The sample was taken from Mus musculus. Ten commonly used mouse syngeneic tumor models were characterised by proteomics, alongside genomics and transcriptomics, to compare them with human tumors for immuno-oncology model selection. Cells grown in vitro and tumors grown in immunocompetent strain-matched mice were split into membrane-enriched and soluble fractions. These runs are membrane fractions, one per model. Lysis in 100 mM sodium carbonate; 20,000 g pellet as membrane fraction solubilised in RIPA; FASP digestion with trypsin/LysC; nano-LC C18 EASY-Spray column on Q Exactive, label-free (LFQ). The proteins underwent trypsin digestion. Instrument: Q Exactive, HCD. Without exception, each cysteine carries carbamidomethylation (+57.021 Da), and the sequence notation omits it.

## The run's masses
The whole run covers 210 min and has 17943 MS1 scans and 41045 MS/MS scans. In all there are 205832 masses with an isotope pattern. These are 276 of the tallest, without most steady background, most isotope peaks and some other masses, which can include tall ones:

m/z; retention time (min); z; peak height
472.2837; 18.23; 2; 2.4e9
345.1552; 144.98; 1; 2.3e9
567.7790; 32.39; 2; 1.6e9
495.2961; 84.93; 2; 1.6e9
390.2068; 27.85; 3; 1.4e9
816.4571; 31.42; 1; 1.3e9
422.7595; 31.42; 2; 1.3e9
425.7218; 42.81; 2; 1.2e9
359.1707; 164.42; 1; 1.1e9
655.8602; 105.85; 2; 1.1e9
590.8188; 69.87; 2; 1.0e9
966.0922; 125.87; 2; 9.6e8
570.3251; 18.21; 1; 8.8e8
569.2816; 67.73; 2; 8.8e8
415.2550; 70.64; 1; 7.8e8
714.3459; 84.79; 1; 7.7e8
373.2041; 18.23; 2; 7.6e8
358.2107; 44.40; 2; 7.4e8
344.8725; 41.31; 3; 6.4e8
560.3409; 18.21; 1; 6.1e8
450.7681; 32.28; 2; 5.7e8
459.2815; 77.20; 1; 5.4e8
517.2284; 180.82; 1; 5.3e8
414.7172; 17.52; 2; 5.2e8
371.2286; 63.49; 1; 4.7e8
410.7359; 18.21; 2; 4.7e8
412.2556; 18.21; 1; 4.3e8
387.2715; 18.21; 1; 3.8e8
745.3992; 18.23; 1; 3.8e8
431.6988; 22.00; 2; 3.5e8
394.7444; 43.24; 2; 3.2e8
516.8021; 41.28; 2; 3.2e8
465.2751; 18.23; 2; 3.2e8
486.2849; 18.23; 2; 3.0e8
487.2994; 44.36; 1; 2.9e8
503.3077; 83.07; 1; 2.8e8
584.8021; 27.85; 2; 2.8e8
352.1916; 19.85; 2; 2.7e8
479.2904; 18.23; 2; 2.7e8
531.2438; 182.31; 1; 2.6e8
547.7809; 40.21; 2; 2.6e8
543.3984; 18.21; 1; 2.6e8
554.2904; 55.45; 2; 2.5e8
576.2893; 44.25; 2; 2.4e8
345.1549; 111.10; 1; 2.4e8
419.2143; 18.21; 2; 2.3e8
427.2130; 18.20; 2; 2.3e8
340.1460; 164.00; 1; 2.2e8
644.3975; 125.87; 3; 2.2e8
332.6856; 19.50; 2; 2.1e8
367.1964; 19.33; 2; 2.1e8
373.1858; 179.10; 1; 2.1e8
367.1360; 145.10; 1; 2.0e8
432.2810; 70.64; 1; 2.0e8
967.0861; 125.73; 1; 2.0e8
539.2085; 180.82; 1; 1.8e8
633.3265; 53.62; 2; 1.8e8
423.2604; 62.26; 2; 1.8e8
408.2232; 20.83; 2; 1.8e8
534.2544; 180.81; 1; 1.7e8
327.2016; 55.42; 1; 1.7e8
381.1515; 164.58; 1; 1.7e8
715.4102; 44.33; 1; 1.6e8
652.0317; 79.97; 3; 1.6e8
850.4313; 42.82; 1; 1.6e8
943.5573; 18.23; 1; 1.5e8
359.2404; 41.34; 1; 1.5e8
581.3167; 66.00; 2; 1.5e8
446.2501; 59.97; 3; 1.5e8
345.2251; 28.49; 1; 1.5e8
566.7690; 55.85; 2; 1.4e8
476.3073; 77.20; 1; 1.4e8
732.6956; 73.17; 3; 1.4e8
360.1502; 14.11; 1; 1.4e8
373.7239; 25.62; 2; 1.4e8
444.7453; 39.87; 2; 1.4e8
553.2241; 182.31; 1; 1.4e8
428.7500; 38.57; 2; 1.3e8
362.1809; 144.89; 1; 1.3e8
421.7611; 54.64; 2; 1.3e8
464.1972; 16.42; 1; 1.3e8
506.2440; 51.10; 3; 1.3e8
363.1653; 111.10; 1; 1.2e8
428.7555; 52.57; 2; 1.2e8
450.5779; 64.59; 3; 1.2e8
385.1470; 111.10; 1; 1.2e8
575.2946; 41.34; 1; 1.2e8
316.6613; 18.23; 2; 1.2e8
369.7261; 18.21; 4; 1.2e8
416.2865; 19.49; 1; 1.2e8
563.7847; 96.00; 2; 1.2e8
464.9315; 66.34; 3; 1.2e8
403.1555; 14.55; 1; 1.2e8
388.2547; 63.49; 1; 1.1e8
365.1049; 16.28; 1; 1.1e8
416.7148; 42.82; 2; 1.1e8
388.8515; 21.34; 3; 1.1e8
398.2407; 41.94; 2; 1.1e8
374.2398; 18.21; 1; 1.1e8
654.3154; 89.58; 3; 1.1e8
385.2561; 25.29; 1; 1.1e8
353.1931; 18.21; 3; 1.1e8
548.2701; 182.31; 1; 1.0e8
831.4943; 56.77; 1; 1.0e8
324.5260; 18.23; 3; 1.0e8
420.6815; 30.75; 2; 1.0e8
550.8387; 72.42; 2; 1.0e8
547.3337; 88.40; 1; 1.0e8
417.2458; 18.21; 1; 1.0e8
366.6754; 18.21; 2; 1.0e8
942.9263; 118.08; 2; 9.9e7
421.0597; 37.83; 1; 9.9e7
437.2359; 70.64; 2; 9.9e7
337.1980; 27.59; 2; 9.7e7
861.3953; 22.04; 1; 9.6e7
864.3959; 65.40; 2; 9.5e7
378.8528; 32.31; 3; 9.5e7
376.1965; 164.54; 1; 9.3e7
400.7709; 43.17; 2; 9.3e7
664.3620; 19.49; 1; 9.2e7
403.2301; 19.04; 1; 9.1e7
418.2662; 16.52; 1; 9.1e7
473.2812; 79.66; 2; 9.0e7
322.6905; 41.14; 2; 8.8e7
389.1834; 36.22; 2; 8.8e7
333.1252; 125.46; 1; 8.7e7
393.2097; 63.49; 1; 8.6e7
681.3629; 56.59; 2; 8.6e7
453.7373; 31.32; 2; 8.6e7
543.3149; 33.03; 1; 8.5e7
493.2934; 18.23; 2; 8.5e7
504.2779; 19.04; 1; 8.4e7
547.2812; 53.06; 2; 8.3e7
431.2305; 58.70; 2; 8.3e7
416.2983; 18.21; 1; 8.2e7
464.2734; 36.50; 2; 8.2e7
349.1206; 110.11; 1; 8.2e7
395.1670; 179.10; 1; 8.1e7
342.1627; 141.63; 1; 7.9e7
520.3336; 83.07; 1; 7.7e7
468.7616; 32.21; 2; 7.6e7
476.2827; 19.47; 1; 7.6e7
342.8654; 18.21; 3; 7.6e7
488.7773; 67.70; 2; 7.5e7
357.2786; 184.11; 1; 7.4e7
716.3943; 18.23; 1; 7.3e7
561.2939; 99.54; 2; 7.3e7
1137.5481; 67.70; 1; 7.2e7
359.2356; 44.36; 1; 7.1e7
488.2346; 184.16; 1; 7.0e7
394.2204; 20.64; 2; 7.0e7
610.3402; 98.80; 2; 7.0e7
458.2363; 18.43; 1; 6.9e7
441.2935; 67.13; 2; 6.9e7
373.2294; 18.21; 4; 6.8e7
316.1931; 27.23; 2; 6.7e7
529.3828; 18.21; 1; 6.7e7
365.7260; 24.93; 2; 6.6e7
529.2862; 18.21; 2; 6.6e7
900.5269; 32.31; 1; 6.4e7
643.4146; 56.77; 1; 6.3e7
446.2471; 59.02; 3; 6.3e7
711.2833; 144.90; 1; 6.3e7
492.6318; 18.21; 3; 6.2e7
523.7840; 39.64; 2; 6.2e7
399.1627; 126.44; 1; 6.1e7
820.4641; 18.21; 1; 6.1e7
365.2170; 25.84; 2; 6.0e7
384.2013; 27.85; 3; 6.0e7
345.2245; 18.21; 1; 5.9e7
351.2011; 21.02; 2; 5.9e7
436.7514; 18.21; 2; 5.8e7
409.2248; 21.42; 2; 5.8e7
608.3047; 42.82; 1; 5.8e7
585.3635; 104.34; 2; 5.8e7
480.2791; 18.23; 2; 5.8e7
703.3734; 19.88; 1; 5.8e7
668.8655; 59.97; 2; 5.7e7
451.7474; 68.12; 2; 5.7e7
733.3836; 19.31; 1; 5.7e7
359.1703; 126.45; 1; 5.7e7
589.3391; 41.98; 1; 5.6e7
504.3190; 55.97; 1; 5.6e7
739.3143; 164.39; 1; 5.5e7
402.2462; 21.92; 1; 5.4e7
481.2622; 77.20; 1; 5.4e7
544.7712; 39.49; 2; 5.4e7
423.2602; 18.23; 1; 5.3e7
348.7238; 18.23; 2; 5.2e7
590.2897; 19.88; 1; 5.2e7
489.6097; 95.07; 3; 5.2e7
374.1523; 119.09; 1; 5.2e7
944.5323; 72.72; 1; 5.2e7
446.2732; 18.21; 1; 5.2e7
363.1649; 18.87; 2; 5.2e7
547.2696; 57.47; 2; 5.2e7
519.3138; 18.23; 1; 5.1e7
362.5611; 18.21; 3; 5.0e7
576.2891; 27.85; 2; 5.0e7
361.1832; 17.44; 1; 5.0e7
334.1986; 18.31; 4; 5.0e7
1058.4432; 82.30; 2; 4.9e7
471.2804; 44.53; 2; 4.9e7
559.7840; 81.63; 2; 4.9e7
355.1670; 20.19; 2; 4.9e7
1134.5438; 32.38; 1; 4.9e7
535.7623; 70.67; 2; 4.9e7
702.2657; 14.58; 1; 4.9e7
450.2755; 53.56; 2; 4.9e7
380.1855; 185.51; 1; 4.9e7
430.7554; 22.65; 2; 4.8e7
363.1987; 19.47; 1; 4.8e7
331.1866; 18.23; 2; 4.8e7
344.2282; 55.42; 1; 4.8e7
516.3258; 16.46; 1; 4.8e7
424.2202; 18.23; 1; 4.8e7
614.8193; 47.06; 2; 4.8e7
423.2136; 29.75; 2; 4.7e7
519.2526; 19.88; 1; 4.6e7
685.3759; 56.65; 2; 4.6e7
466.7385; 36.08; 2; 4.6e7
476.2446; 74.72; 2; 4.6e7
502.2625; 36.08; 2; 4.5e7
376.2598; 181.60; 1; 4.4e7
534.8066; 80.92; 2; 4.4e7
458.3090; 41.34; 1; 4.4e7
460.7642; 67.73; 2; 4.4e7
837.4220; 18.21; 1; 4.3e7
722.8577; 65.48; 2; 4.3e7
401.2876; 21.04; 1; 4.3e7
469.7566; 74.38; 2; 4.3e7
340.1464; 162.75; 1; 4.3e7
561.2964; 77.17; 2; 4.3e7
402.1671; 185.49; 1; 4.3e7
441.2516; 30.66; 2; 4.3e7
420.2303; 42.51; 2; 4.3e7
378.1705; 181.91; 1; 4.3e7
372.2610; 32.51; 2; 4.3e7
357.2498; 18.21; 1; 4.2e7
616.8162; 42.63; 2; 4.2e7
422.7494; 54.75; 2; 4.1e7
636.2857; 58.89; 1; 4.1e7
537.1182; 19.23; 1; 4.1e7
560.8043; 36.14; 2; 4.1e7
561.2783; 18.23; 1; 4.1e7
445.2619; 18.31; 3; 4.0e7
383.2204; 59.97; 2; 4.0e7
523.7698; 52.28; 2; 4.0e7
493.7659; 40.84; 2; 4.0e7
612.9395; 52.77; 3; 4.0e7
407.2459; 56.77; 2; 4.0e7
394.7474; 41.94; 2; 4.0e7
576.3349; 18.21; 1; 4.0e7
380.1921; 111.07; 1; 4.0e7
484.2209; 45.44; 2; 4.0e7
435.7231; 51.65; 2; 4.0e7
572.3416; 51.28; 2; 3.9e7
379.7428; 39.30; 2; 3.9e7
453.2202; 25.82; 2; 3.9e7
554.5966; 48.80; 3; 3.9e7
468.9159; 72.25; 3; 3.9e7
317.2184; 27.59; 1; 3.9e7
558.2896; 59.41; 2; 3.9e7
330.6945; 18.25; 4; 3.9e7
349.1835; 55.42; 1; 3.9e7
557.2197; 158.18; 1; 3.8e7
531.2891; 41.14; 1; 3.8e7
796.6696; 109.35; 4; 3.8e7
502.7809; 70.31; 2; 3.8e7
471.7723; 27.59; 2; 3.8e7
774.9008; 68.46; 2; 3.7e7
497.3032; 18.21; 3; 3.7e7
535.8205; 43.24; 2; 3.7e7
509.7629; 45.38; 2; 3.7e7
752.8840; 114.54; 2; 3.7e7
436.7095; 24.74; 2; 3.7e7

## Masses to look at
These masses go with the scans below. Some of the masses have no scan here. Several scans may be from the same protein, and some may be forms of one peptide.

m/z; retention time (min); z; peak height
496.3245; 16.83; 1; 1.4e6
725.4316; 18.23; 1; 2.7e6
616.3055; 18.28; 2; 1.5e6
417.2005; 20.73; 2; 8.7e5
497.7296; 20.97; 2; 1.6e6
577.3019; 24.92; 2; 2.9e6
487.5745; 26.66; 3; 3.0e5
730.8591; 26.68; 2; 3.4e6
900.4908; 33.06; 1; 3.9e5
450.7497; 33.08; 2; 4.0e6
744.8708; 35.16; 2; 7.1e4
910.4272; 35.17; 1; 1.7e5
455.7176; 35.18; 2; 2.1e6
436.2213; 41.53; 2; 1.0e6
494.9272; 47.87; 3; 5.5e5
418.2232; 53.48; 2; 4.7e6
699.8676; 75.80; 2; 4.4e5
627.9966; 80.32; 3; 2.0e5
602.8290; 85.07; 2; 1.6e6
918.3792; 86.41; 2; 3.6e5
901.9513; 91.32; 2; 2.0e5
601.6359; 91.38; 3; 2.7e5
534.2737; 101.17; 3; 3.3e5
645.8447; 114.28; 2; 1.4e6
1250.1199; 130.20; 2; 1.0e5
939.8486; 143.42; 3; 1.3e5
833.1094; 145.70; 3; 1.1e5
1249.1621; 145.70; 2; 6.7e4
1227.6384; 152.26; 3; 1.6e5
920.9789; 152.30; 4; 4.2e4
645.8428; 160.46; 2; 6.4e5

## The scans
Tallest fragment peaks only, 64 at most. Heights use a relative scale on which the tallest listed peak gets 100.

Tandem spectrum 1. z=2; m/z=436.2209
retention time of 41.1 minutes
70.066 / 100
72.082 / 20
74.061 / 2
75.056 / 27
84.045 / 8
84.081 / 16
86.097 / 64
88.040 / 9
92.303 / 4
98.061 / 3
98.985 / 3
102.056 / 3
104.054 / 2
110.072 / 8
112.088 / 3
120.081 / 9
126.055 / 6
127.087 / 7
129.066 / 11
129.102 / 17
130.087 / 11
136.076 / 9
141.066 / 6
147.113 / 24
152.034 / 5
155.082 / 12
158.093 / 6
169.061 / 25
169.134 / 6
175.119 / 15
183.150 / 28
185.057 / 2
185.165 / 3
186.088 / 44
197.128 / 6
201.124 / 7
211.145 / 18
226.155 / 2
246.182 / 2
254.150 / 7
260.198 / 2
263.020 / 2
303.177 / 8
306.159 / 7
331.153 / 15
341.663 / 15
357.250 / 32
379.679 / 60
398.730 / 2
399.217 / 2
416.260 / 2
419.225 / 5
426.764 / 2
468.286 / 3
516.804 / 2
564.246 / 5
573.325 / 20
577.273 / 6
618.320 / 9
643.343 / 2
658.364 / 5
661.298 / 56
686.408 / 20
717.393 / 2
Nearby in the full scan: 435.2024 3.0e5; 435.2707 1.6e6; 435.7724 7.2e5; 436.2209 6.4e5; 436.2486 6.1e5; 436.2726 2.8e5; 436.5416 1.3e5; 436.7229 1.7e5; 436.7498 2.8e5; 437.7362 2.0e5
Ions assigned:
* 175.119 = y(1) +R
* 306.159 = y(2) +M
* 564.246 = y(4) +EE
* 661.298 = y(5) +P
* 331.153 = y(5)^2
* 379.679 = y(6)^2 +P
* 211.145 = b(2) +IP
* 158.093 = y(1)-NH3
* 419.225 = b(4)-H2O
* 183.150 = a(2)
* 70.066 = immonium P
* 84.045 = immonium E-H2O
* 86.097 = immonium L/I
* 102.056 = immonium E
* 104.054 = immonium M
* 112.088 = immonium R-NH3
Match: IPPEEMR
Certainty: tentative, 50%
Lower-ranked matches: LPPEEMR - tentative, 50%
These differ only by I and L, which have the same mass.
Protein: Cytoplasmic dynein 1 light intermediate chain 2 (Dync1li2, Q6PDL0) (or a close relative)

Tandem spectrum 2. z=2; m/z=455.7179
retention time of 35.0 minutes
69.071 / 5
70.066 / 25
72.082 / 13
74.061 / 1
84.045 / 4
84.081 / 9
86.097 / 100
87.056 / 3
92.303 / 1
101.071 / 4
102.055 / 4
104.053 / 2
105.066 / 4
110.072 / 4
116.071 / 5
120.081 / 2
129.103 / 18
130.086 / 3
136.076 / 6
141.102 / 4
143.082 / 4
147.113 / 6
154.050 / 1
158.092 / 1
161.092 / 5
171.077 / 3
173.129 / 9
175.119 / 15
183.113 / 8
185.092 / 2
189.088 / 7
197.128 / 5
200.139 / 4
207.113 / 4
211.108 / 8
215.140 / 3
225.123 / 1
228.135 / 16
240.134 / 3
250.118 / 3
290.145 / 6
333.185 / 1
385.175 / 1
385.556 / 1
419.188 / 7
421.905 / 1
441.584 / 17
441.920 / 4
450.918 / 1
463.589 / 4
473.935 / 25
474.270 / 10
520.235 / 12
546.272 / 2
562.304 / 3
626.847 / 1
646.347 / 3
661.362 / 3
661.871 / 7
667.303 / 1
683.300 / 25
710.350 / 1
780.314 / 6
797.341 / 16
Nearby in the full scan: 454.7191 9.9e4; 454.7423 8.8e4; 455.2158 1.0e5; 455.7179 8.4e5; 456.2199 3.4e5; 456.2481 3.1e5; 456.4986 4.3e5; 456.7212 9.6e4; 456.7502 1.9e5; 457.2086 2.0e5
Ions assigned:
* 175.119 = y(1) +R
* 290.145 = y(2) +D
* 419.188 = y(3) +E
* 520.235 = y(4) +T
* 683.300 = y(5) +Y
* 797.341 = y(6) +N
* 228.135 = b(2) +IN
* 158.092 = y(1)-NH3
* 780.314 = y(6)-NH3
* 211.108 = b(2)-NH3
* 200.139 = a(2)
* 74.061 = immonium T
* 84.045 = immonium E-H2O
* 86.097 = immonium L/I
* 87.056 = immonium N
* 102.055 = immonium E
* 136.076 = immonium Y
Match: INYTEDR
Certainty: confident, 99%
Protein: Glucose-6-phosphate isomerase (Gpi, P06745) (or a close relative)

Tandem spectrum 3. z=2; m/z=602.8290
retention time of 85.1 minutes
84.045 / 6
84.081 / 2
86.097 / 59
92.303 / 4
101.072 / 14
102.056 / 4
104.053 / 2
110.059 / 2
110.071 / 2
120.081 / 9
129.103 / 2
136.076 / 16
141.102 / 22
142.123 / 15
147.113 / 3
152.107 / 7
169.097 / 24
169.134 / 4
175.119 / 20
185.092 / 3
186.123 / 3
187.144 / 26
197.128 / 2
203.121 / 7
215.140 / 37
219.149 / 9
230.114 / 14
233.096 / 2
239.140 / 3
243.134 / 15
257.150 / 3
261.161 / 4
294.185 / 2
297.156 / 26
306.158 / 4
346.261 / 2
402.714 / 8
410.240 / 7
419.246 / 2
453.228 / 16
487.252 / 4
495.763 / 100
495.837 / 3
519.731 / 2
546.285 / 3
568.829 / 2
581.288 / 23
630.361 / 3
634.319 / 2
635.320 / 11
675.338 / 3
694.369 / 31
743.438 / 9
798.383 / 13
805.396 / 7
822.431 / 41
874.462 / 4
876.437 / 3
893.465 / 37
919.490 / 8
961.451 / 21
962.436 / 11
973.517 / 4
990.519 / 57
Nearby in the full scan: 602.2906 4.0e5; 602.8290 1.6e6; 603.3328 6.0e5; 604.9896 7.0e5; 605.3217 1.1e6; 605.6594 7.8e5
Ions assigned:
* 175.119 = y(1) +R
* 306.158 = y(2) +M
* 453.228 = y(3) +F
* 581.288 = y(4) +Q
* 694.369 = y(5) +L
* 822.431 = y(6) +Q
* 893.465 = y(7) +A
* 990.519 = y(8) +P
* 495.763 = y(8)^2
* 546.285 = y(9)^2 +T
* 215.140 = b(2) +LT
* 805.396 = y(6)-NH3
* 876.437 = y(7)-NH3
* 487.252 = y(8)-NH3^2
* 197.128 = b(2)-H2O
* 294.185 = b(3)-H2O
* 187.144 = a(2)
* 141.102 = int. PA-CO
* 169.097 = int. PA
* 297.156 = int. PAQ
* 410.240 = int. PAQL
* 84.045 = immonium Q-NH3
* 86.097 = immonium L/I
* 101.072 = immonium Q
* 104.053 = immonium M
* 120.081 = immonium F
Match: LTPAQLQFMR
Certainty: confident, 99%
Protein: Cytochrome c oxidase assembly factor 3 homolog, mitochondrial (Coa3, Q9D2R6)

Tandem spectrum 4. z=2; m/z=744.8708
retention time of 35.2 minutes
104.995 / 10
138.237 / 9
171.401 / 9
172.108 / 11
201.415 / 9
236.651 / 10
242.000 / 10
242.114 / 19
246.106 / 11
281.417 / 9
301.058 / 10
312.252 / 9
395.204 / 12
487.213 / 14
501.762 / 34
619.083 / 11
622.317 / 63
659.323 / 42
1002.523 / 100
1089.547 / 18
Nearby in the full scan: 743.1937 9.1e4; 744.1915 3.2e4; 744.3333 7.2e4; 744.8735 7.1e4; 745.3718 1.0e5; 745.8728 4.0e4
Ions assigned:
* 1002.523 = y(11)
* 501.762 = y(11)^2
* 1089.547 = y(12) +S
* 622.317 = y(14)^2 +PG
* 246.106 = b(3) +TGS
* 487.213 = b(6) +PGS
* 242.114 = int. GSP
Match: TGSPGSPSAGGVQSTAK
Certainty: tentative, 60%
Protein: Cytoplasmic dynein 1 light intermediate chain 2 (Dync1li2, Q6PDL0), if the peptide is right

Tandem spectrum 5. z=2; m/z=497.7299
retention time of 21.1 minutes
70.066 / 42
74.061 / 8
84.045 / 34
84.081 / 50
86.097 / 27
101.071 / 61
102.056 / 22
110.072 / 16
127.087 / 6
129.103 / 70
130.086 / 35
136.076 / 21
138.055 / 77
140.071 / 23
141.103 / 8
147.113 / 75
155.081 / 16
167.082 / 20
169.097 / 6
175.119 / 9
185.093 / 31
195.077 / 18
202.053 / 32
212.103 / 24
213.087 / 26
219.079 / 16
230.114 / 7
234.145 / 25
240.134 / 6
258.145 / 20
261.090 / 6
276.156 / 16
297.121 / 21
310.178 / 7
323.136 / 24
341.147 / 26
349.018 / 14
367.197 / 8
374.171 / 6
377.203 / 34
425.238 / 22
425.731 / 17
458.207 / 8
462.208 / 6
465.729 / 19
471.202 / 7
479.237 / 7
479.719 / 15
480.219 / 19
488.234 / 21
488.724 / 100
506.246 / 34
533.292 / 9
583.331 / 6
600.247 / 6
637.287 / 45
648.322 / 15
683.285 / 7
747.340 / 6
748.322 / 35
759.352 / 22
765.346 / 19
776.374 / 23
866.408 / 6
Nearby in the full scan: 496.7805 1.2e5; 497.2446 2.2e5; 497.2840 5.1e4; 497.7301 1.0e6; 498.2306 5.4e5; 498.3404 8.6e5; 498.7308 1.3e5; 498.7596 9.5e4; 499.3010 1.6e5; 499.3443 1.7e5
Ions assigned:
* 147.113 = y(1) +K
* 276.156 = y(2) +E
* 377.203 = y(3) +T
* 506.246 = y(4) +E
* 637.287 = y(5) +M
* 765.346 = y(6) +Q
* 230.114 = b(2) +QT
* 129.103 = y(1)-H2O
* 130.086 = y(1)-NH3
* 258.145 = y(2)-H2O
* 488.234 = y(4)-H2O
* 747.340 = y(6)-H2O
* 748.322 = y(6)-NH3
* 374.171 = y(6)-H2O^2
* 212.103 = b(2)-H2O
* 213.087 = b(2)-NH3
* 341.147 = b(3)-NH3
* 471.202 = b(4)-H2O
* 600.247 = b(5)-H2O
* 101.071 = a(1)
* 488.724 = p-H2O^2
* 261.090 = int. ME
* 74.061 = immonium T
* 84.045 = immonium E-H2O
* 84.081 = immonium K-NH3
* 102.056 = immonium E
Match: QTQMETEK
Certainty: confident, 99%
Protein: Presequence protease, mitochondrial (Pitrm1, Q8K411)

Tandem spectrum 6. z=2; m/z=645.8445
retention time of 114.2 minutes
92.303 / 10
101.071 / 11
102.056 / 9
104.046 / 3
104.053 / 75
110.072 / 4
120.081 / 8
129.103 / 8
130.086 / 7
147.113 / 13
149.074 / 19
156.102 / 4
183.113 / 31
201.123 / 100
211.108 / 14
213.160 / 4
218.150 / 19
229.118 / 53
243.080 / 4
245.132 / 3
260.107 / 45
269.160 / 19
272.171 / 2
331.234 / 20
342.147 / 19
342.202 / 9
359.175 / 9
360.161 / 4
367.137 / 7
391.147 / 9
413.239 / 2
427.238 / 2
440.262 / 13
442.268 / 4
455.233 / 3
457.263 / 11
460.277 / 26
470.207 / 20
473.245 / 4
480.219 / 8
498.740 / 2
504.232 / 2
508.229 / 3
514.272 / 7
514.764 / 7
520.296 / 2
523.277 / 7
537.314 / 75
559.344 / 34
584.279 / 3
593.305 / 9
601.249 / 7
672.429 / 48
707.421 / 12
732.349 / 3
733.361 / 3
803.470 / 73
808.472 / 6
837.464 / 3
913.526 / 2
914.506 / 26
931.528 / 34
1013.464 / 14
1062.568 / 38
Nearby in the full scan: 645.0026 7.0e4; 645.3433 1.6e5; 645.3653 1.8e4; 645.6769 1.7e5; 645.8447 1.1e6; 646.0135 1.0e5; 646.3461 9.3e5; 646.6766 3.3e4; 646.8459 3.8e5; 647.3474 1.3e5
Ions assigned:
* 147.113 = y(1) +K
* 218.150 = y(2) +A
* 331.234 = y(3) +L
* 460.277 = y(4) +E
* 559.344 = y(5) +V
* 672.429 = y(6) +L
* 803.470 = y(7) +M
* 931.528 = y(8) +Q
* 1062.568 = y(9) +M
* 229.118 = b(2) +EV
* 360.161 = b(3) +M
* 732.349 = b(6) +QML
* 129.103 = y(1)-H2O
* 130.086 = y(1)-NH3
* 442.268 = y(4)-H2O
* 913.526 = y(8)-H2O
* 914.506 = y(8)-NH3
* 457.263 = y(8)-H2O^2
* 523.277 = y(9)-NH3^2
* 211.108 = b(2)-H2O
* 342.147 = b(3)-H2O
* 470.207 = b(4)-H2O
* 601.249 = b(5)-H2O
* 102.056 = a(1)
* 201.123 = a(2)
* 213.160 = int. LV
* 245.132 = int. ML
* 260.107 = int. MQ
* 342.202 = int. LVE
* 359.175 = int. VMQ
* 391.147 = int. MQM
* 413.239 = int. VELA
* 473.245 = int. MLVE
* 504.232 = int. MQML
* 101.071 = immonium Q
* 104.053 = immonium M
Match: EVMQMLVELAK
Certainty: confident, 99%
Protein: Glucose-6-phosphate isomerase (Gpi, P06745)
Probable co-eluting peptide: DNHLLGTFDLTGIPPAPR (3+, m/z 645.34): y(2) 272.171, b(3) 367.137, y(4) 440.262, b(4) 480.219, y(5) 537.314, b(5) 593.305, y(7) 707.421, y(8) 808.472, b(9) 1013.464

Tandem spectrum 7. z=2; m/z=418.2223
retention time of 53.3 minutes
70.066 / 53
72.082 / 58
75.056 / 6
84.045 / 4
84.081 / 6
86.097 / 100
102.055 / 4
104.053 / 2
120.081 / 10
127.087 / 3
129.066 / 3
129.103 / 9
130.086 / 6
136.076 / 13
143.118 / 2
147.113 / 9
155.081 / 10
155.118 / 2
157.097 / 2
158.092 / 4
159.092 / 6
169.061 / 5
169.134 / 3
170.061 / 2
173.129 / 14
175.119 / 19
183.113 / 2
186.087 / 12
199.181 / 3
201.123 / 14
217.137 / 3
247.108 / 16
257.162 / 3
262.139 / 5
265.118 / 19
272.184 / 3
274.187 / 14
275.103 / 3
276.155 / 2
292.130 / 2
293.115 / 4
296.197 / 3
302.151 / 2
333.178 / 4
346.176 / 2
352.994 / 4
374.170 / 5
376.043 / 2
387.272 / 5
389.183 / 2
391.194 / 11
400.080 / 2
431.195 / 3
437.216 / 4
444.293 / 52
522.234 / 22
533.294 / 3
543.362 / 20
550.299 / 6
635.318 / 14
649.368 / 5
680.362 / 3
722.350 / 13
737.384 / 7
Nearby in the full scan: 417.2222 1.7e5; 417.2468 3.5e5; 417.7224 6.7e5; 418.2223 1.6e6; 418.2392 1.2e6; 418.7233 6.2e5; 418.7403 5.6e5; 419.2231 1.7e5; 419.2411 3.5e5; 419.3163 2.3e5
Ions assigned:
* 175.119 = y(1) +R
* 391.194 = y(3) +SE
* 522.234 = y(4) +M
* 635.318 = y(5) +I
* 722.350 = y(6) +S
* 201.123 = b(2) +LS
* 158.092 = y(1)-NH3
* 374.170 = y(3)-NH3
* 183.113 = b(2)-H2O
* 296.197 = b(3)-H2O
* 173.129 = a(2)
* 84.045 = immonium E-H2O
* 86.097 = immonium L/I
* 102.055 = immonium E
* 104.053 = immonium M
Match: LSIMSER
Certainty: confident, 99%
Protein: Leucine-rich PPR motif-containing protein, mitochondrial (Lrpprc, Q6PB66)

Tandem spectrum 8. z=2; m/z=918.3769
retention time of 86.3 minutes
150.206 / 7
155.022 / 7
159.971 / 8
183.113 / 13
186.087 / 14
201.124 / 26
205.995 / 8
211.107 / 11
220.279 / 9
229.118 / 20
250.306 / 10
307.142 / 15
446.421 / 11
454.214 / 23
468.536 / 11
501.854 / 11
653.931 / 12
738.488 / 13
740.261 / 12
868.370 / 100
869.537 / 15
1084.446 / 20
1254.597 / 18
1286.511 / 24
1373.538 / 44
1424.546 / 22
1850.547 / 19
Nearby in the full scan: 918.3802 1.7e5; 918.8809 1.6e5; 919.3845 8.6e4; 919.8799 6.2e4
Ions assigned:
* 307.142 = y(2) +CK
* 454.214 = y(3) +F
* 868.370 = y(7)
* 1084.446 = y(9) +TD
* 1286.511 = y(11) +SD
* 1373.538 = y(12) +S
* 229.118 = b(2) +EV
* 211.107 = b(2)-H2O
* 201.124 = a(2)
Match: EVFSSSDTDPDMAFCK
Certainty: fairly confident, 90%
Protein: Multifunctional procollagen lysine hydroxylase and glycosyltransferase LH3 (Plod3, Q9R0E1)

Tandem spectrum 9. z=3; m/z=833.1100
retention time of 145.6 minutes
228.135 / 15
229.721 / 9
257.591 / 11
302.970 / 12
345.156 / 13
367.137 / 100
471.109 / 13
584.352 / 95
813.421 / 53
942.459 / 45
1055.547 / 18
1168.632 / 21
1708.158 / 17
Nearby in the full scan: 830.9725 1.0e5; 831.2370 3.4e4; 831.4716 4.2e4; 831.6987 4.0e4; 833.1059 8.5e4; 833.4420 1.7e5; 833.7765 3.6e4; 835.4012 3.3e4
Ions assigned:
* 584.352 = y(6)
* 813.421 = y(8) +ND
* 942.459 = y(9) +E
* 1055.547 = y(10) +L
* 1168.632 = y(11) +L
* 228.135 = b(2) +LN
Match: LNVEWLGYSPGLLLENDPLAAGR
Certainty: fairly confident, 90%
Protein: VMA21 vacuolar H+-ATPase homolog (S. cerevisiae) (Vma21, F2Z446)

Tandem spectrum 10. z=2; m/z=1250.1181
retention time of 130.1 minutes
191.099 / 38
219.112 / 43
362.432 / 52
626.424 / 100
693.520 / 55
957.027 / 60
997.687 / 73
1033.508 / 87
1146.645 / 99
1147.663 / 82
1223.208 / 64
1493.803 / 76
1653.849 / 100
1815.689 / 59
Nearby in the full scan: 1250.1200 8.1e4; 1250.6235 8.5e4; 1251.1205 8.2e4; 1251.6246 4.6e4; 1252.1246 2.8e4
Ions assigned:
* 626.424 = y(6)
* 1146.645 = y(11)
* 1493.803 = y(14) +SFI
* 1653.849 = y(15) +C
* 1033.508 = y(19)^2
* 219.112 = b(2) +AF
Match: AFTNPEDACSFITSANFPALVVK
Certainty: tentative, 60%
Protein: Trifunctional purine biosynthetic protein adenosine-3 (Gart, Q64737), if the peptide is right

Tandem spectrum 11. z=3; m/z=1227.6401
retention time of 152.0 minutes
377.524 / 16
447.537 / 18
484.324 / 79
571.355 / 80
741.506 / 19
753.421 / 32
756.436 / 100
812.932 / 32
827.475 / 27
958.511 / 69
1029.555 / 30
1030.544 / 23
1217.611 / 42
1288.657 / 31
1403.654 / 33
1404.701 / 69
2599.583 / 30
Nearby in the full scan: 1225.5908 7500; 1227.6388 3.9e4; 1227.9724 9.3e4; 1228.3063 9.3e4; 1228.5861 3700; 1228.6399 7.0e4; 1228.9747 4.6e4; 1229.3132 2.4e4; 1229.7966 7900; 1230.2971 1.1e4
Ions assigned:
* 484.324 = y(4)
* 571.355 = y(5) +S
* 756.436 = y(7) +GQ
* 827.475 = y(8) +A
* 958.511 = y(9) +M
* 1029.555 = y(10) +A
* 1217.611 = y(12) +GM
* 1288.657 = y(13) +A
* 753.421 = b(8)
Match: AQAALQAVNSVQSGNLALAASAAAVDAGMAMAGQSPVLR
Certainty: fairly confident, 90%
Protein: Polypyrimidine tract-binding protein 1 (Ptbp1, P17225)

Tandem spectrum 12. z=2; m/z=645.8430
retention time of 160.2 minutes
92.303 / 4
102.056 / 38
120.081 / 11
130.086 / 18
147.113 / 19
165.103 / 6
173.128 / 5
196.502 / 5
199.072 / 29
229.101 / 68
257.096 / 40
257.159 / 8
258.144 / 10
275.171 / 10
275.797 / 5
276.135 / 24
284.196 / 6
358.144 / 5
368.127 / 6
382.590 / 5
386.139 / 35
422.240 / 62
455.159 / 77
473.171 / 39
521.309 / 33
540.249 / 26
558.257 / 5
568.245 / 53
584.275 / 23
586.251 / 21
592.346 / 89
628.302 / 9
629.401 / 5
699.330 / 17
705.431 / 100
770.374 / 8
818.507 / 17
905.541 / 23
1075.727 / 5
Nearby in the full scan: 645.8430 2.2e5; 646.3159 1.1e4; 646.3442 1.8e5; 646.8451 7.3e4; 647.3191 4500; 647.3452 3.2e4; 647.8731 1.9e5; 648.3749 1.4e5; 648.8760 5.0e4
Ions assigned:
* 147.113 = y(1) +K
* 275.171 = y(2) +Q
* 422.240 = y(3) +F
* 521.309 = y(4) +V
* 770.374 = b(8)
* 130.086 = y(1)-NH3
* 257.159 = y(2)-H2O
* 258.144 = y(2)-NH3
* 120.081 = immonium F
Match: LAGDNALDVFQK
Certainty: leaning, 65%
Protein: Polyunsaturated fatty acid lipoxygenase ALOX12 (Alox12, P39655), if the peptide is right

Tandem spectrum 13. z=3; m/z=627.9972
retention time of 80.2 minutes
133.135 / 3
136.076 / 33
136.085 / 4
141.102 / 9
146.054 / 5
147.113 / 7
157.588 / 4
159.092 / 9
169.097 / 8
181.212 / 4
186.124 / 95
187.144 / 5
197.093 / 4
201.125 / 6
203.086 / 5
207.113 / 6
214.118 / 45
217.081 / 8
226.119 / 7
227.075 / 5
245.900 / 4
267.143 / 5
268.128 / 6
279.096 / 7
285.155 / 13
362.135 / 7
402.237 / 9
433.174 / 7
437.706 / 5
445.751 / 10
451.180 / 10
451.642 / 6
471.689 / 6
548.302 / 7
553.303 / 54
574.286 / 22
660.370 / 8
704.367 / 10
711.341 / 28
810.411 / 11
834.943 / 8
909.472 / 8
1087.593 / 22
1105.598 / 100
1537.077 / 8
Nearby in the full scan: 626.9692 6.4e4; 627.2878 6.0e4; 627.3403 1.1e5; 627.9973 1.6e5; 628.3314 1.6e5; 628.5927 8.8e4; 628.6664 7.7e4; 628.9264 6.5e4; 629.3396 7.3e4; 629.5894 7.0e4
Ions assigned:
* 147.113 = y(1) +K
* 402.237 = y(4) +GPT
* 574.286 = y(6) +GN[Deamidated]
* 711.341 = y(7) +H
* 810.411 = y(8) +V
* 909.472 = y(9) +V
* 1105.598 = y(11) +PV
* 553.303 = y(11)^2
* 660.370 = y(13)^2 +TL
* 834.943 = y(16)^2 +AYD
* 214.118 = b(2) +NV
* 285.155 = b(3) +A
* 1087.593 = y(11)-H2O
* 197.093 = b(2)-NH3
* 267.143 = b(3)-H2O
* 268.128 = b(3)-NH3
* 186.124 = a(2)
* 217.081 = int. DT
* 279.096 = int. YD
* 451.180 = int. AYDT
* 136.076 = immonium Y
Match: NVAYDTLPVVVHGN[Deamidated]GPTK
Certainty: fairly confident, 95%
Protein: Multifunctional procollagen lysine hydroxylase and glycosyltransferase LH3 (Plod3, Q9R0E1)

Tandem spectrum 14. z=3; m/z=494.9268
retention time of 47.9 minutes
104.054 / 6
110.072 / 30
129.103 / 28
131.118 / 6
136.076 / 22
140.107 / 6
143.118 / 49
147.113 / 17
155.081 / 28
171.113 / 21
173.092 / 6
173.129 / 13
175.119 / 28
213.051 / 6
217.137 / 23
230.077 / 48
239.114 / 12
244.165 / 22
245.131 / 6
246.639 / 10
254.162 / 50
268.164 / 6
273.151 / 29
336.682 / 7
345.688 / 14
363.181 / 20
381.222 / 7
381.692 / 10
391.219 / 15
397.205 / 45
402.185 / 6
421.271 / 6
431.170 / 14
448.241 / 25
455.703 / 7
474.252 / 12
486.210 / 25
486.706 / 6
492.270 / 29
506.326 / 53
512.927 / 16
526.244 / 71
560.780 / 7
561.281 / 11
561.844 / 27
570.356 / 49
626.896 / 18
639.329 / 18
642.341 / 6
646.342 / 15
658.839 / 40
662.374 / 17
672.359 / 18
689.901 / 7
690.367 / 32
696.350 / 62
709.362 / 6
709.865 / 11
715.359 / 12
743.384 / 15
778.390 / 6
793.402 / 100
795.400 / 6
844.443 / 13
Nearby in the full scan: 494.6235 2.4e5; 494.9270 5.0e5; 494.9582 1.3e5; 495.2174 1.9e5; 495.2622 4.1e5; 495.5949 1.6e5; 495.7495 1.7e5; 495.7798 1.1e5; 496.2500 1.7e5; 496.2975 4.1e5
Ions assigned:
* 175.119 = y(1) +R
* 363.181 = y(3) +MG
* 526.244 = y(4) +Y
* 639.329 = y(5) +I
* 696.350 = y(6) +G
* 793.402 = y(7) +P
* 397.205 = y(7)^2
* 254.162 = b(2) +RP
* 391.219 = b(3) +H
* 492.270 = b(4) +T
* 246.639 = b(4)^2
* 690.367 = b(6) +PT
* 345.688 = b(6)^2
* 844.443 = b(8) +PG
* 672.359 = b(6)-H2O
* 336.682 = b(6)-H2O^2
* 662.374 = a(6)
* 143.118 = int. GI-CO
* 155.081 = int. PG
* 171.113 = int. GI
* 239.114 = int. HT
* 268.164 = int. PGI
* 104.054 = immonium M
* 110.072 = immonium H
* 136.076 = immonium Y
Match: RPHTPTPGIYMGR
Certainty: confident, 99%
Protein: Transformer-2 protein homolog beta (Tra2b, P62996)

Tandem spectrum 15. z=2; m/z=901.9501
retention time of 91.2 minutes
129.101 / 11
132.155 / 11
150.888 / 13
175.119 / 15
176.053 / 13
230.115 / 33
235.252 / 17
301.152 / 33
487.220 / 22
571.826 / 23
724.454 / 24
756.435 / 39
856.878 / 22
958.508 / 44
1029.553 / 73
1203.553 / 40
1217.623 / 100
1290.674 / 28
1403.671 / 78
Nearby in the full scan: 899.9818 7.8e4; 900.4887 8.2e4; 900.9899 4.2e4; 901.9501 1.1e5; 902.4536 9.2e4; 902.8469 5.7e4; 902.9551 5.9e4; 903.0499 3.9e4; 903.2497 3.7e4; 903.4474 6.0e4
Against scan 11, the neutral mass is about 1878.01 Da lighter. Shared peaks include scan 11's y(7), y(9), y(10) and y(12).
Ions assigned:
* 175.119 = y(1) +R
* 756.435 = y(7)
* 958.508 = y(9) +MA
* 1029.553 = y(10) +A
* 1217.623 = y(12) +GM
* 1403.671 = y(14) +DA
* 230.115 = b(3) +SAA
* 301.152 = b(4) +A
Match: SAAAVDAGMAMAGQSPVLR
Certainty: fairly confident, 90%
Protein: Polypyrimidine tract-binding protein 1 (Ptbp1, P17225)

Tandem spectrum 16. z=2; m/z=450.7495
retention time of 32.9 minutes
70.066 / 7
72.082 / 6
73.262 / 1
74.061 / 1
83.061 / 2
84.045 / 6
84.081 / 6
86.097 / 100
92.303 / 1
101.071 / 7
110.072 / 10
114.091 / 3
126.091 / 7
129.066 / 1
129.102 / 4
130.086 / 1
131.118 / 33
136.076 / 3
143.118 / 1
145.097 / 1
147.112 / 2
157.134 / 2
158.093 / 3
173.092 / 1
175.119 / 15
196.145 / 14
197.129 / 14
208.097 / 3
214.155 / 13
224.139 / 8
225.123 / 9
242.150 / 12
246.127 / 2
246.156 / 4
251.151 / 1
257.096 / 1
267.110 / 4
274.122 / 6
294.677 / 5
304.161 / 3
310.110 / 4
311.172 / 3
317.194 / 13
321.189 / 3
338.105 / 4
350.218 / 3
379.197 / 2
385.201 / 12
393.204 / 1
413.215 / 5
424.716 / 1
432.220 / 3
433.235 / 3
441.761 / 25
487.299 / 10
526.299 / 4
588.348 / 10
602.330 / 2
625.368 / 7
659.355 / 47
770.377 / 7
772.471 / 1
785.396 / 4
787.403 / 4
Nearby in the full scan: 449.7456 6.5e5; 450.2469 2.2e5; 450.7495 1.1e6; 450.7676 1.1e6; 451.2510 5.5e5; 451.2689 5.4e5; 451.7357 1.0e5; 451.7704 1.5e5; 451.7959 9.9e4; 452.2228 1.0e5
Ions assigned:
* 175.119 = y(1) +R
* 304.161 = y(2) +E
* 432.220 = y(3) +Q
* 602.330 = y(5) +GL
* 787.403 = y(7) +QG
* 242.150 = b(2) +LQ
* 158.093 = y(1)-NH3
* 770.377 = y(7)-NH3
* 385.201 = y(7)-H2O^2
* 224.139 = b(2)-H2O
* 225.123 = b(2)-NH3
* 214.155 = a(2)
* 84.045 = immonium E-H2O
* 86.097 = immonium L/I
* 101.071 = immonium Q
Match: LQGGLQER
Certainty: confident, 99%
Protein: Nucleolar RNA helicase 2 (Ddx21, Q9JIK5)

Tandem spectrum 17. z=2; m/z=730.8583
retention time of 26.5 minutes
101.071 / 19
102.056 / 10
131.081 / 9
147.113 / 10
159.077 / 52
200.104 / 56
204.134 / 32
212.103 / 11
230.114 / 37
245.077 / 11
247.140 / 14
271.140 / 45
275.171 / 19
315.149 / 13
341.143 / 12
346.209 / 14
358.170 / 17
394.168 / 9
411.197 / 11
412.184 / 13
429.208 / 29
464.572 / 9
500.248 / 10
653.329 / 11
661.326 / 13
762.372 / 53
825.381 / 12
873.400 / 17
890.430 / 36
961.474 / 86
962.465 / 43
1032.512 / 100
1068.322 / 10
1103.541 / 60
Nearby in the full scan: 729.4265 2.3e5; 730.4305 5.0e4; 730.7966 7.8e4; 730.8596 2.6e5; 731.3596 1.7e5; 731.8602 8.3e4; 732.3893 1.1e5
Ions assigned:
* 147.113 = y(1) +K
* 204.134 = y(2) +G
* 275.171 = y(3) +A
* 346.209 = y(4) +A
* 661.326 = y(7) +NSN
* 762.372 = y(8) +T
* 890.430 = y(9) +Q
* 961.474 = y(10) +A
* 1032.512 = y(11) +A
* 1103.541 = y(12) +A
* 159.077 = b(2) +SA
* 230.114 = b(3) +A
* 358.170 = b(4) +Q
* 429.208 = b(5) +A
* 500.248 = b(6) +A
* 873.400 = y(9)-NH3
* 212.103 = b(3)-H2O
* 341.143 = b(4)-NH3
* 411.197 = b(5)-H2O
* 412.184 = b(5)-NH3
* 131.081 = a(2)
* 200.104 = int. AQ
* 271.140 = int. AAQ
* 101.071 = immonium Q
Match: SAAQAAAQTNSNAAGK
Certainty: confident, 99%
Protein: SERPINE1 mRNA-binding protein 1 (Serbp1, Q9CY58)

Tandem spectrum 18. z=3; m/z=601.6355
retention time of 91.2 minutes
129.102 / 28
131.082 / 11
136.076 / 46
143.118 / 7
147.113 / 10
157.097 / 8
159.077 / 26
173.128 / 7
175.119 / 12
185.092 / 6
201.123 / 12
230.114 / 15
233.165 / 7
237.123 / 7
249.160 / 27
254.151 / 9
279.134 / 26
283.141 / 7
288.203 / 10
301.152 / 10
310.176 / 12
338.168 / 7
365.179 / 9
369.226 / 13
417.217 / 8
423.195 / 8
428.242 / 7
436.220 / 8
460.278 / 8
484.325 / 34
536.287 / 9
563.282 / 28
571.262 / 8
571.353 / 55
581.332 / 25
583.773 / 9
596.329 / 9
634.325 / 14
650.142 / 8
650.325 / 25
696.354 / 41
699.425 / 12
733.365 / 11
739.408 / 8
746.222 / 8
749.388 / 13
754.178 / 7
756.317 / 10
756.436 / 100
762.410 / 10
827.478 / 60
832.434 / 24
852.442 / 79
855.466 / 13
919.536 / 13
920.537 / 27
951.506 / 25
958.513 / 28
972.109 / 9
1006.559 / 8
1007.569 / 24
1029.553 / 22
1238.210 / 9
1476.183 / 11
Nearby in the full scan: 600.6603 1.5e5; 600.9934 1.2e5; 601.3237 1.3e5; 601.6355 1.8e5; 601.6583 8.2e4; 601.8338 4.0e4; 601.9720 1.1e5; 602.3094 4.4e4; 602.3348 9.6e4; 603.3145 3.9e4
The same neutral mass as scan 15, at another charge and at about the same time. Recurring here: scan 15's b(3), b(4), y(1), y(7), y(9) and y(10).
Ions assigned:
* 175.119 = y(1) +R
* 288.203 = y(2) +L
* 484.325 = y(4) +PV
* 571.353 = y(5) +S
* 756.436 = y(7) +GQ
* 827.478 = y(8) +A
* 958.513 = y(9) +M
* 1029.553 = y(10) +A
* 159.077 = b(2) +SA
* 230.114 = b(3) +A
* 301.152 = b(4) +A
* 739.408 = y(7)-NH3
* 283.141 = b(4)-H2O
* 131.082 = a(2)
Match: SAAAVDAGMAMAGQSPVLR
Certainty: confident, 99%
Protein: Polypyrimidine tract-binding protein 1 (Ptbp1, P17225)

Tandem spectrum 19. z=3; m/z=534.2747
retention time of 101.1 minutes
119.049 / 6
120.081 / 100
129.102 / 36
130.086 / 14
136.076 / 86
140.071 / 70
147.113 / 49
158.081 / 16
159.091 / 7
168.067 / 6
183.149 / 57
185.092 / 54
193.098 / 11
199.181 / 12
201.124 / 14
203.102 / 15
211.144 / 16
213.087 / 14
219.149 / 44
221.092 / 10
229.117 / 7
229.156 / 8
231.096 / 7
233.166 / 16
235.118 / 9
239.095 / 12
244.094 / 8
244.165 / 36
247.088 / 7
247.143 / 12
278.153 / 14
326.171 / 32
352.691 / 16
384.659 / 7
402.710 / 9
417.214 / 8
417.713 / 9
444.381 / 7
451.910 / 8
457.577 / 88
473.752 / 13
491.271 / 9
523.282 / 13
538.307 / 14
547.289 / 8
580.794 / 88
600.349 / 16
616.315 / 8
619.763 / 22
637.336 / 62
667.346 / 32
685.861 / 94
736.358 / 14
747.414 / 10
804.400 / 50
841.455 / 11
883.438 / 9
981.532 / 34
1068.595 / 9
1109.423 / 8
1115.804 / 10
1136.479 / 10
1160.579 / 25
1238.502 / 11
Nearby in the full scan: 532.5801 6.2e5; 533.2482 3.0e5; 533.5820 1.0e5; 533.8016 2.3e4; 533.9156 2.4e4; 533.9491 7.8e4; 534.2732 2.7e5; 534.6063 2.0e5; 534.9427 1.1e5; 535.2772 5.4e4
Ions assigned:
* 147.113 = y(1) +K
* 278.153 = y(2) +M
* 538.307 = y(4) +LF
* 667.346 = y(5) +E
* 804.400 = y(6) +H
* 402.710 = y(6)^2
* 523.282 = y(8)^2 +LQ
* 1160.579 = y(9) +D
* 580.794 = y(9)^2
* 637.336 = y(10)^2 +L
* 685.861 = y(11)^2 +P
* 457.577 = y(11)^3
* 231.096 = b(2) +ET
* 129.102 = y(1)-H2O
* 130.086 = y(1)-NH3
* 213.087 = b(2)-H2O
* 203.102 = a(2)
* 326.171 = int. PLD
* 120.081 = immonium F
Match: ETPLDLQHELFMK
Certainty: confident, 99%
Protein: Chitobiosyldiphosphodolichol beta-mannosyltransferase (Alg1, Q921Q3)

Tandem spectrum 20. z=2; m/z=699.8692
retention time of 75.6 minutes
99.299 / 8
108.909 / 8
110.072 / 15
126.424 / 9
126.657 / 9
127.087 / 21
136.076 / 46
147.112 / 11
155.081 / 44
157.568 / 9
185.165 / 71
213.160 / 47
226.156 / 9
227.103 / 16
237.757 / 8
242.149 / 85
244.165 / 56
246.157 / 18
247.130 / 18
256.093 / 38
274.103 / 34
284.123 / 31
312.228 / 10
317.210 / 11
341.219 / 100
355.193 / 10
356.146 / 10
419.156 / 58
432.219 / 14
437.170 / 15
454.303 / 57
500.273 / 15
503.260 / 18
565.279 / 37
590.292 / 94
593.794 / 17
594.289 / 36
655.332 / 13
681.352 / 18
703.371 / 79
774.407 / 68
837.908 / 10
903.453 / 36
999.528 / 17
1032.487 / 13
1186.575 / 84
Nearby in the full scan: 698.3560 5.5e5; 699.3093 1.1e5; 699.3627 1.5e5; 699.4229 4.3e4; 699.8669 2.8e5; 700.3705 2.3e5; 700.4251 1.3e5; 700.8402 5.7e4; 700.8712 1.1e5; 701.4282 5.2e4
Ions assigned:
* 246.157 = y(2) +AR
* 432.219 = y(4) +GE
* 503.260 = y(5) +A
* 590.292 = y(6) +S
* 703.371 = y(7) +L
* 774.407 = y(8) +A
* 903.453 = y(9) +E
* 1032.487 = y(10) +E
* 565.279 = y(11)^2 +P
* 1186.575 = y(12) +G
* 593.794 = y(12)^2
* 213.160 = b(2) +LV
* 185.165 = a(2)
* 127.087 = int. GP-CO
* 155.081 = int. GP
* 227.103 = int. PE
* 284.123 = int. GPE
* 356.146 = int. PEE
Match: LVGPEEALSAGEAR
Certainty: confident, 99%
Protein: Multifunctional procollagen lysine hydroxylase and glycosyltransferase LH3 (Plod3, Q9R0E1)

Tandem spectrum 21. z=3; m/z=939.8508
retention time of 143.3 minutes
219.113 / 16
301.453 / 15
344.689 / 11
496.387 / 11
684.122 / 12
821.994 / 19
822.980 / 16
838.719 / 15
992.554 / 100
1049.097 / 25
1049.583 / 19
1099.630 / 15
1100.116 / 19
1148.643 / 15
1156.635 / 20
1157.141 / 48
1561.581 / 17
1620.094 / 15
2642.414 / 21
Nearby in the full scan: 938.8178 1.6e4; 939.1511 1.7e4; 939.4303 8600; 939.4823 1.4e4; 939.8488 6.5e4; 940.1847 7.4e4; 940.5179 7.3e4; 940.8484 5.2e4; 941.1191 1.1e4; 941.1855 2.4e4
Ions assigned:
* 821.994 = y(14)^2
* 992.554 = y(17)^2 +PED
* 1049.097 = y(18)^2 +L
* 1099.630 = y(19)^2 +T
* 1156.635 = y(20)^2 +N
* 219.113 = b(2) +AF
* 1157.141 = y(20)^2 M+1
Match: AFSSLNTLPEDLRPIVPLFCSVLTK
Certainty: fairly confident, 90%
Protein: Presequence protease, mitochondrial (Pitrm1, Q8K411)

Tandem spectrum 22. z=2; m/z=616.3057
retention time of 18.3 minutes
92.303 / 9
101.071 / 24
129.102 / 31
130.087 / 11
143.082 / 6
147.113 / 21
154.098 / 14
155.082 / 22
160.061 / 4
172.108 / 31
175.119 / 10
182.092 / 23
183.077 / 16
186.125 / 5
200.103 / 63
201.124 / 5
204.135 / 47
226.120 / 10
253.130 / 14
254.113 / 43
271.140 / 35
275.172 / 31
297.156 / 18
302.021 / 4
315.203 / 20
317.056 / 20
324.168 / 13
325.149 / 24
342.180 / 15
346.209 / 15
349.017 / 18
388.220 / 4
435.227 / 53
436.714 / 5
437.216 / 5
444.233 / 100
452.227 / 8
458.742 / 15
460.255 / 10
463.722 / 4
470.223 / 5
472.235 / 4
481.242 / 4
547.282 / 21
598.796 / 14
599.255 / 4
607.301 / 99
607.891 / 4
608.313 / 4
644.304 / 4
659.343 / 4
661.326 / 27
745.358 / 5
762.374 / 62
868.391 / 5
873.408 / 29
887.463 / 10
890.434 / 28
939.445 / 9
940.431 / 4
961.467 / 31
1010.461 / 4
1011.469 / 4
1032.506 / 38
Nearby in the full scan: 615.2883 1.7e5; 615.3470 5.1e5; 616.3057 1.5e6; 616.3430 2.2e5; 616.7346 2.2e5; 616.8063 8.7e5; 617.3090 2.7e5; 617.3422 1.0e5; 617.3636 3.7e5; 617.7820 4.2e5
Compared with scan 17, this peptide measures about 229.11 Da lighter. Shared peaks include that scan's y(2), y(3), y(4), y(7), y(8), y(9), y(10) and y(11). Moved by the same mass: that scan's b(5) to 200.103 (b(2) here), b(6) to 271.140 (b(3) here).
Ions assigned:
* 147.113 = y(1) +K
* 204.135 = y(2) +G
* 275.172 = y(3) +A
* 346.209 = y(4) +A
* 460.255 = y(5) +N
* 547.282 = y(6) +S
* 661.326 = y(7) +N
* 762.374 = y(8) +T
* 890.434 = y(9) +Q
* 961.467 = y(10) +A
* 481.242 = y(10)^2
* 1032.506 = y(11) +A
* 200.103 = b(2) +QA
* 271.140 = b(3) +A
* 342.180 = b(4) +A
* 129.102 = y(1)-H2O
* 130.087 = y(1)-NH3
* 186.125 = y(2)-H2O
* 644.304 = y(7)-NH3
* 745.358 = y(8)-NH3
* 873.408 = y(9)-NH3
* 436.714 = y(9)-H2O^2
* 472.235 = y(10)-H2O^2
* 182.092 = b(2)-H2O
* 183.077 = b(2)-NH3
* 253.130 = b(3)-H2O
* 254.113 = b(3)-NH3
* 324.168 = b(4)-H2O
* 325.149 = b(4)-NH3
* 452.227 = b(5)-H2O
* 868.391 = b(9)-H2O
* 1010.461 = b(11)-H2O
* 101.071 = a(1)
* 172.108 = a(2)
* 607.301 = p-H2O^2
* 143.082 = int. AA
* 437.216 = y(9)-H2O^2 M+1
* 1011.469 = b(11)-H2O M+1
Match: QAAAQTNSNAAGK
Certainty: confident, 99%
Protein: SERPINE1 mRNA-binding protein 1 (Serbp1, Q9CY58)

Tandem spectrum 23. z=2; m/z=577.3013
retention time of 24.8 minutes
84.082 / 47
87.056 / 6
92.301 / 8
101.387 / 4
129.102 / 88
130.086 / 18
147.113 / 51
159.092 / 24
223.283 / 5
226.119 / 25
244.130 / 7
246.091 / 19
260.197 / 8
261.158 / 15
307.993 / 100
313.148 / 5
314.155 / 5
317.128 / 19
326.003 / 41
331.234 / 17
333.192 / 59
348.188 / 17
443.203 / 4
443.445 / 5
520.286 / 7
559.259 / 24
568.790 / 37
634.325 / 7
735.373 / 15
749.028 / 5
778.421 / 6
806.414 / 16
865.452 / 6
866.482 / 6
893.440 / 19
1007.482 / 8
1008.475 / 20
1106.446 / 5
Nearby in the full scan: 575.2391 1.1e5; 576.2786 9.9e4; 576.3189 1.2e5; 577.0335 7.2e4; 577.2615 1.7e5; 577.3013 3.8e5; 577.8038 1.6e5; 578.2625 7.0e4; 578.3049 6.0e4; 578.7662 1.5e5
Ions assigned:
* 147.113 = y(1) +K
* 261.158 = y(2) +N
* 348.188 = y(3) +S
* 520.286 = b(4)
* 634.325 = b(5) +N
* 735.373 = b(6) +T
* 806.414 = b(7) +A
* 893.440 = b(8) +S
* 1007.482 = b(9) +N
* 129.102 = y(1)-H2O
* 130.086 = y(1)-NH3
* 244.130 = y(2)-NH3
* 778.421 = a(7)
* 865.452 = a(8)
* 568.790 = p-NH3^2
* 84.082 = immonium K-NH3
* 87.056 = immonium N
Match: RLSYNTASNK
Certainty: confident, 99%
Protein: Large ribosomal subunit protein eL34 (Rpl34, Q9D1R9)

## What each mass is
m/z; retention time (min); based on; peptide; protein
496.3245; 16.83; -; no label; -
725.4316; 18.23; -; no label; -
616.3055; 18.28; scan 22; QAAAQTNSNAAGK; Serbp1
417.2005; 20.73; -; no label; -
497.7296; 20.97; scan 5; QTQMETEK; Pitrm1
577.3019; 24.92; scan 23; RLSYNTASNK; Rpl34
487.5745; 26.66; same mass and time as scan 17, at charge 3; SAAQAAAQTNSNAAGK; Serbp1
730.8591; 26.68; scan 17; SAAQAAAQTNSNAAGK; Serbp1
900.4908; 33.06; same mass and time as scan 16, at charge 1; LQGGLQER; Ddx21
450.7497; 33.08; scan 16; LQGGLQER; Ddx21
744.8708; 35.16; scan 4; TGSPGSPSAGGVQSTAK (uncertain); Dync1li2, if the peptide is right
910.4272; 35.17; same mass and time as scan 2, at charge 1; INYTEDR; Gpi (or a close relative)
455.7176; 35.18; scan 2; INYTEDR; Gpi (or a close relative)
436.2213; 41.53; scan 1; IPPEEMR (I or L uncertain); Dync1li2 (or a close relative)
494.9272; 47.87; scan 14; RPHTPTPGIYMGR; Tra2b
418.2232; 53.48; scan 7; LSIMSER; Lrpprc
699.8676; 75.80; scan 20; LVGPEEALSAGEAR; Plod3
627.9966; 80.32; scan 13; NVAYDTLPVVVHGN[Deamidated]GPTK; Plod3
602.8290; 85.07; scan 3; LTPAQLQFMR; Coa3
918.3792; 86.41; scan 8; EVFSSSDTDPDMAFCK; Plod3
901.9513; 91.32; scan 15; SAAAVDAGMAMAGQSPVLR; Ptbp1
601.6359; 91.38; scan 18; SAAAVDAGMAMAGQSPVLR; Ptbp1
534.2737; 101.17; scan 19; ETPLDLQHELFMK; Alg1
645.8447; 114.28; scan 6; EVMQMLVELAK; Gpi
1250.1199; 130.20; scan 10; AFTNPEDACSFITSANFPALVVK (uncertain); Gart, if the peptide is right
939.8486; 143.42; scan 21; AFSSLNTLPEDLRPIVPLFCSVLTK; Pitrm1
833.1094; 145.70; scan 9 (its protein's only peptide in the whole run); LNVEWLGYSPGLLLENDPLAAGR; Vma21 (rests on one peptide)
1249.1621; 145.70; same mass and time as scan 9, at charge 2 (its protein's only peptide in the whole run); LNVEWLGYSPGLLLENDPLAAGR; Vma21 (rests on one peptide)
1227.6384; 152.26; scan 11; AQAALQAVNSVQSGNLALAASAAAVDAGMAMAGQSPVLR; Ptbp1
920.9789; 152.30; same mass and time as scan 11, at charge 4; AQAALQAVNSVQSGNLALAASAAAVDAGMAMAGQSPVLR; Ptbp1
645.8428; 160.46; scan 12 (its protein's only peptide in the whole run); LAGDNALDVFQK (uncertain); Alox12, if the peptide is right (rests on one peptide)

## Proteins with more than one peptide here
- Scans 2 and 6: 2 peptides of Glucose-6-phosphate isomerase (Gpi, P06745). These scans cover residues 63-73 and 90-96 of its 558 residues. 1 of the peptides could also come from a close relative.
- Scans 5 and 21: 2 peptides of Presequence protease, mitochondrial (Pitrm1, Q8K411). These scans cover residues 514-521 and 600-624 of its 1036 residues.
- Scans 8, 13 and 20: 3 peptides of Multifunctional procollagen lysine hydroxylase and glycosyltransferase LH3 (Plod3, Q9R0E1). These scans cover residues 245-262, 362-375 and 483-498 of its 741 residues.
- Scans 11, 15 and 18: 2 peptides of Polypyrimidine tract-binding protein 1 (Ptbp1, P17225). These scans cover residues 146-184 of its 555 residues.
- Scans 17 and 22: 2 peptides of SERPINE1 mRNA-binding protein 1 (Serbp1, Q9CY58). These scans cover residues 53-68 of its 407 residues.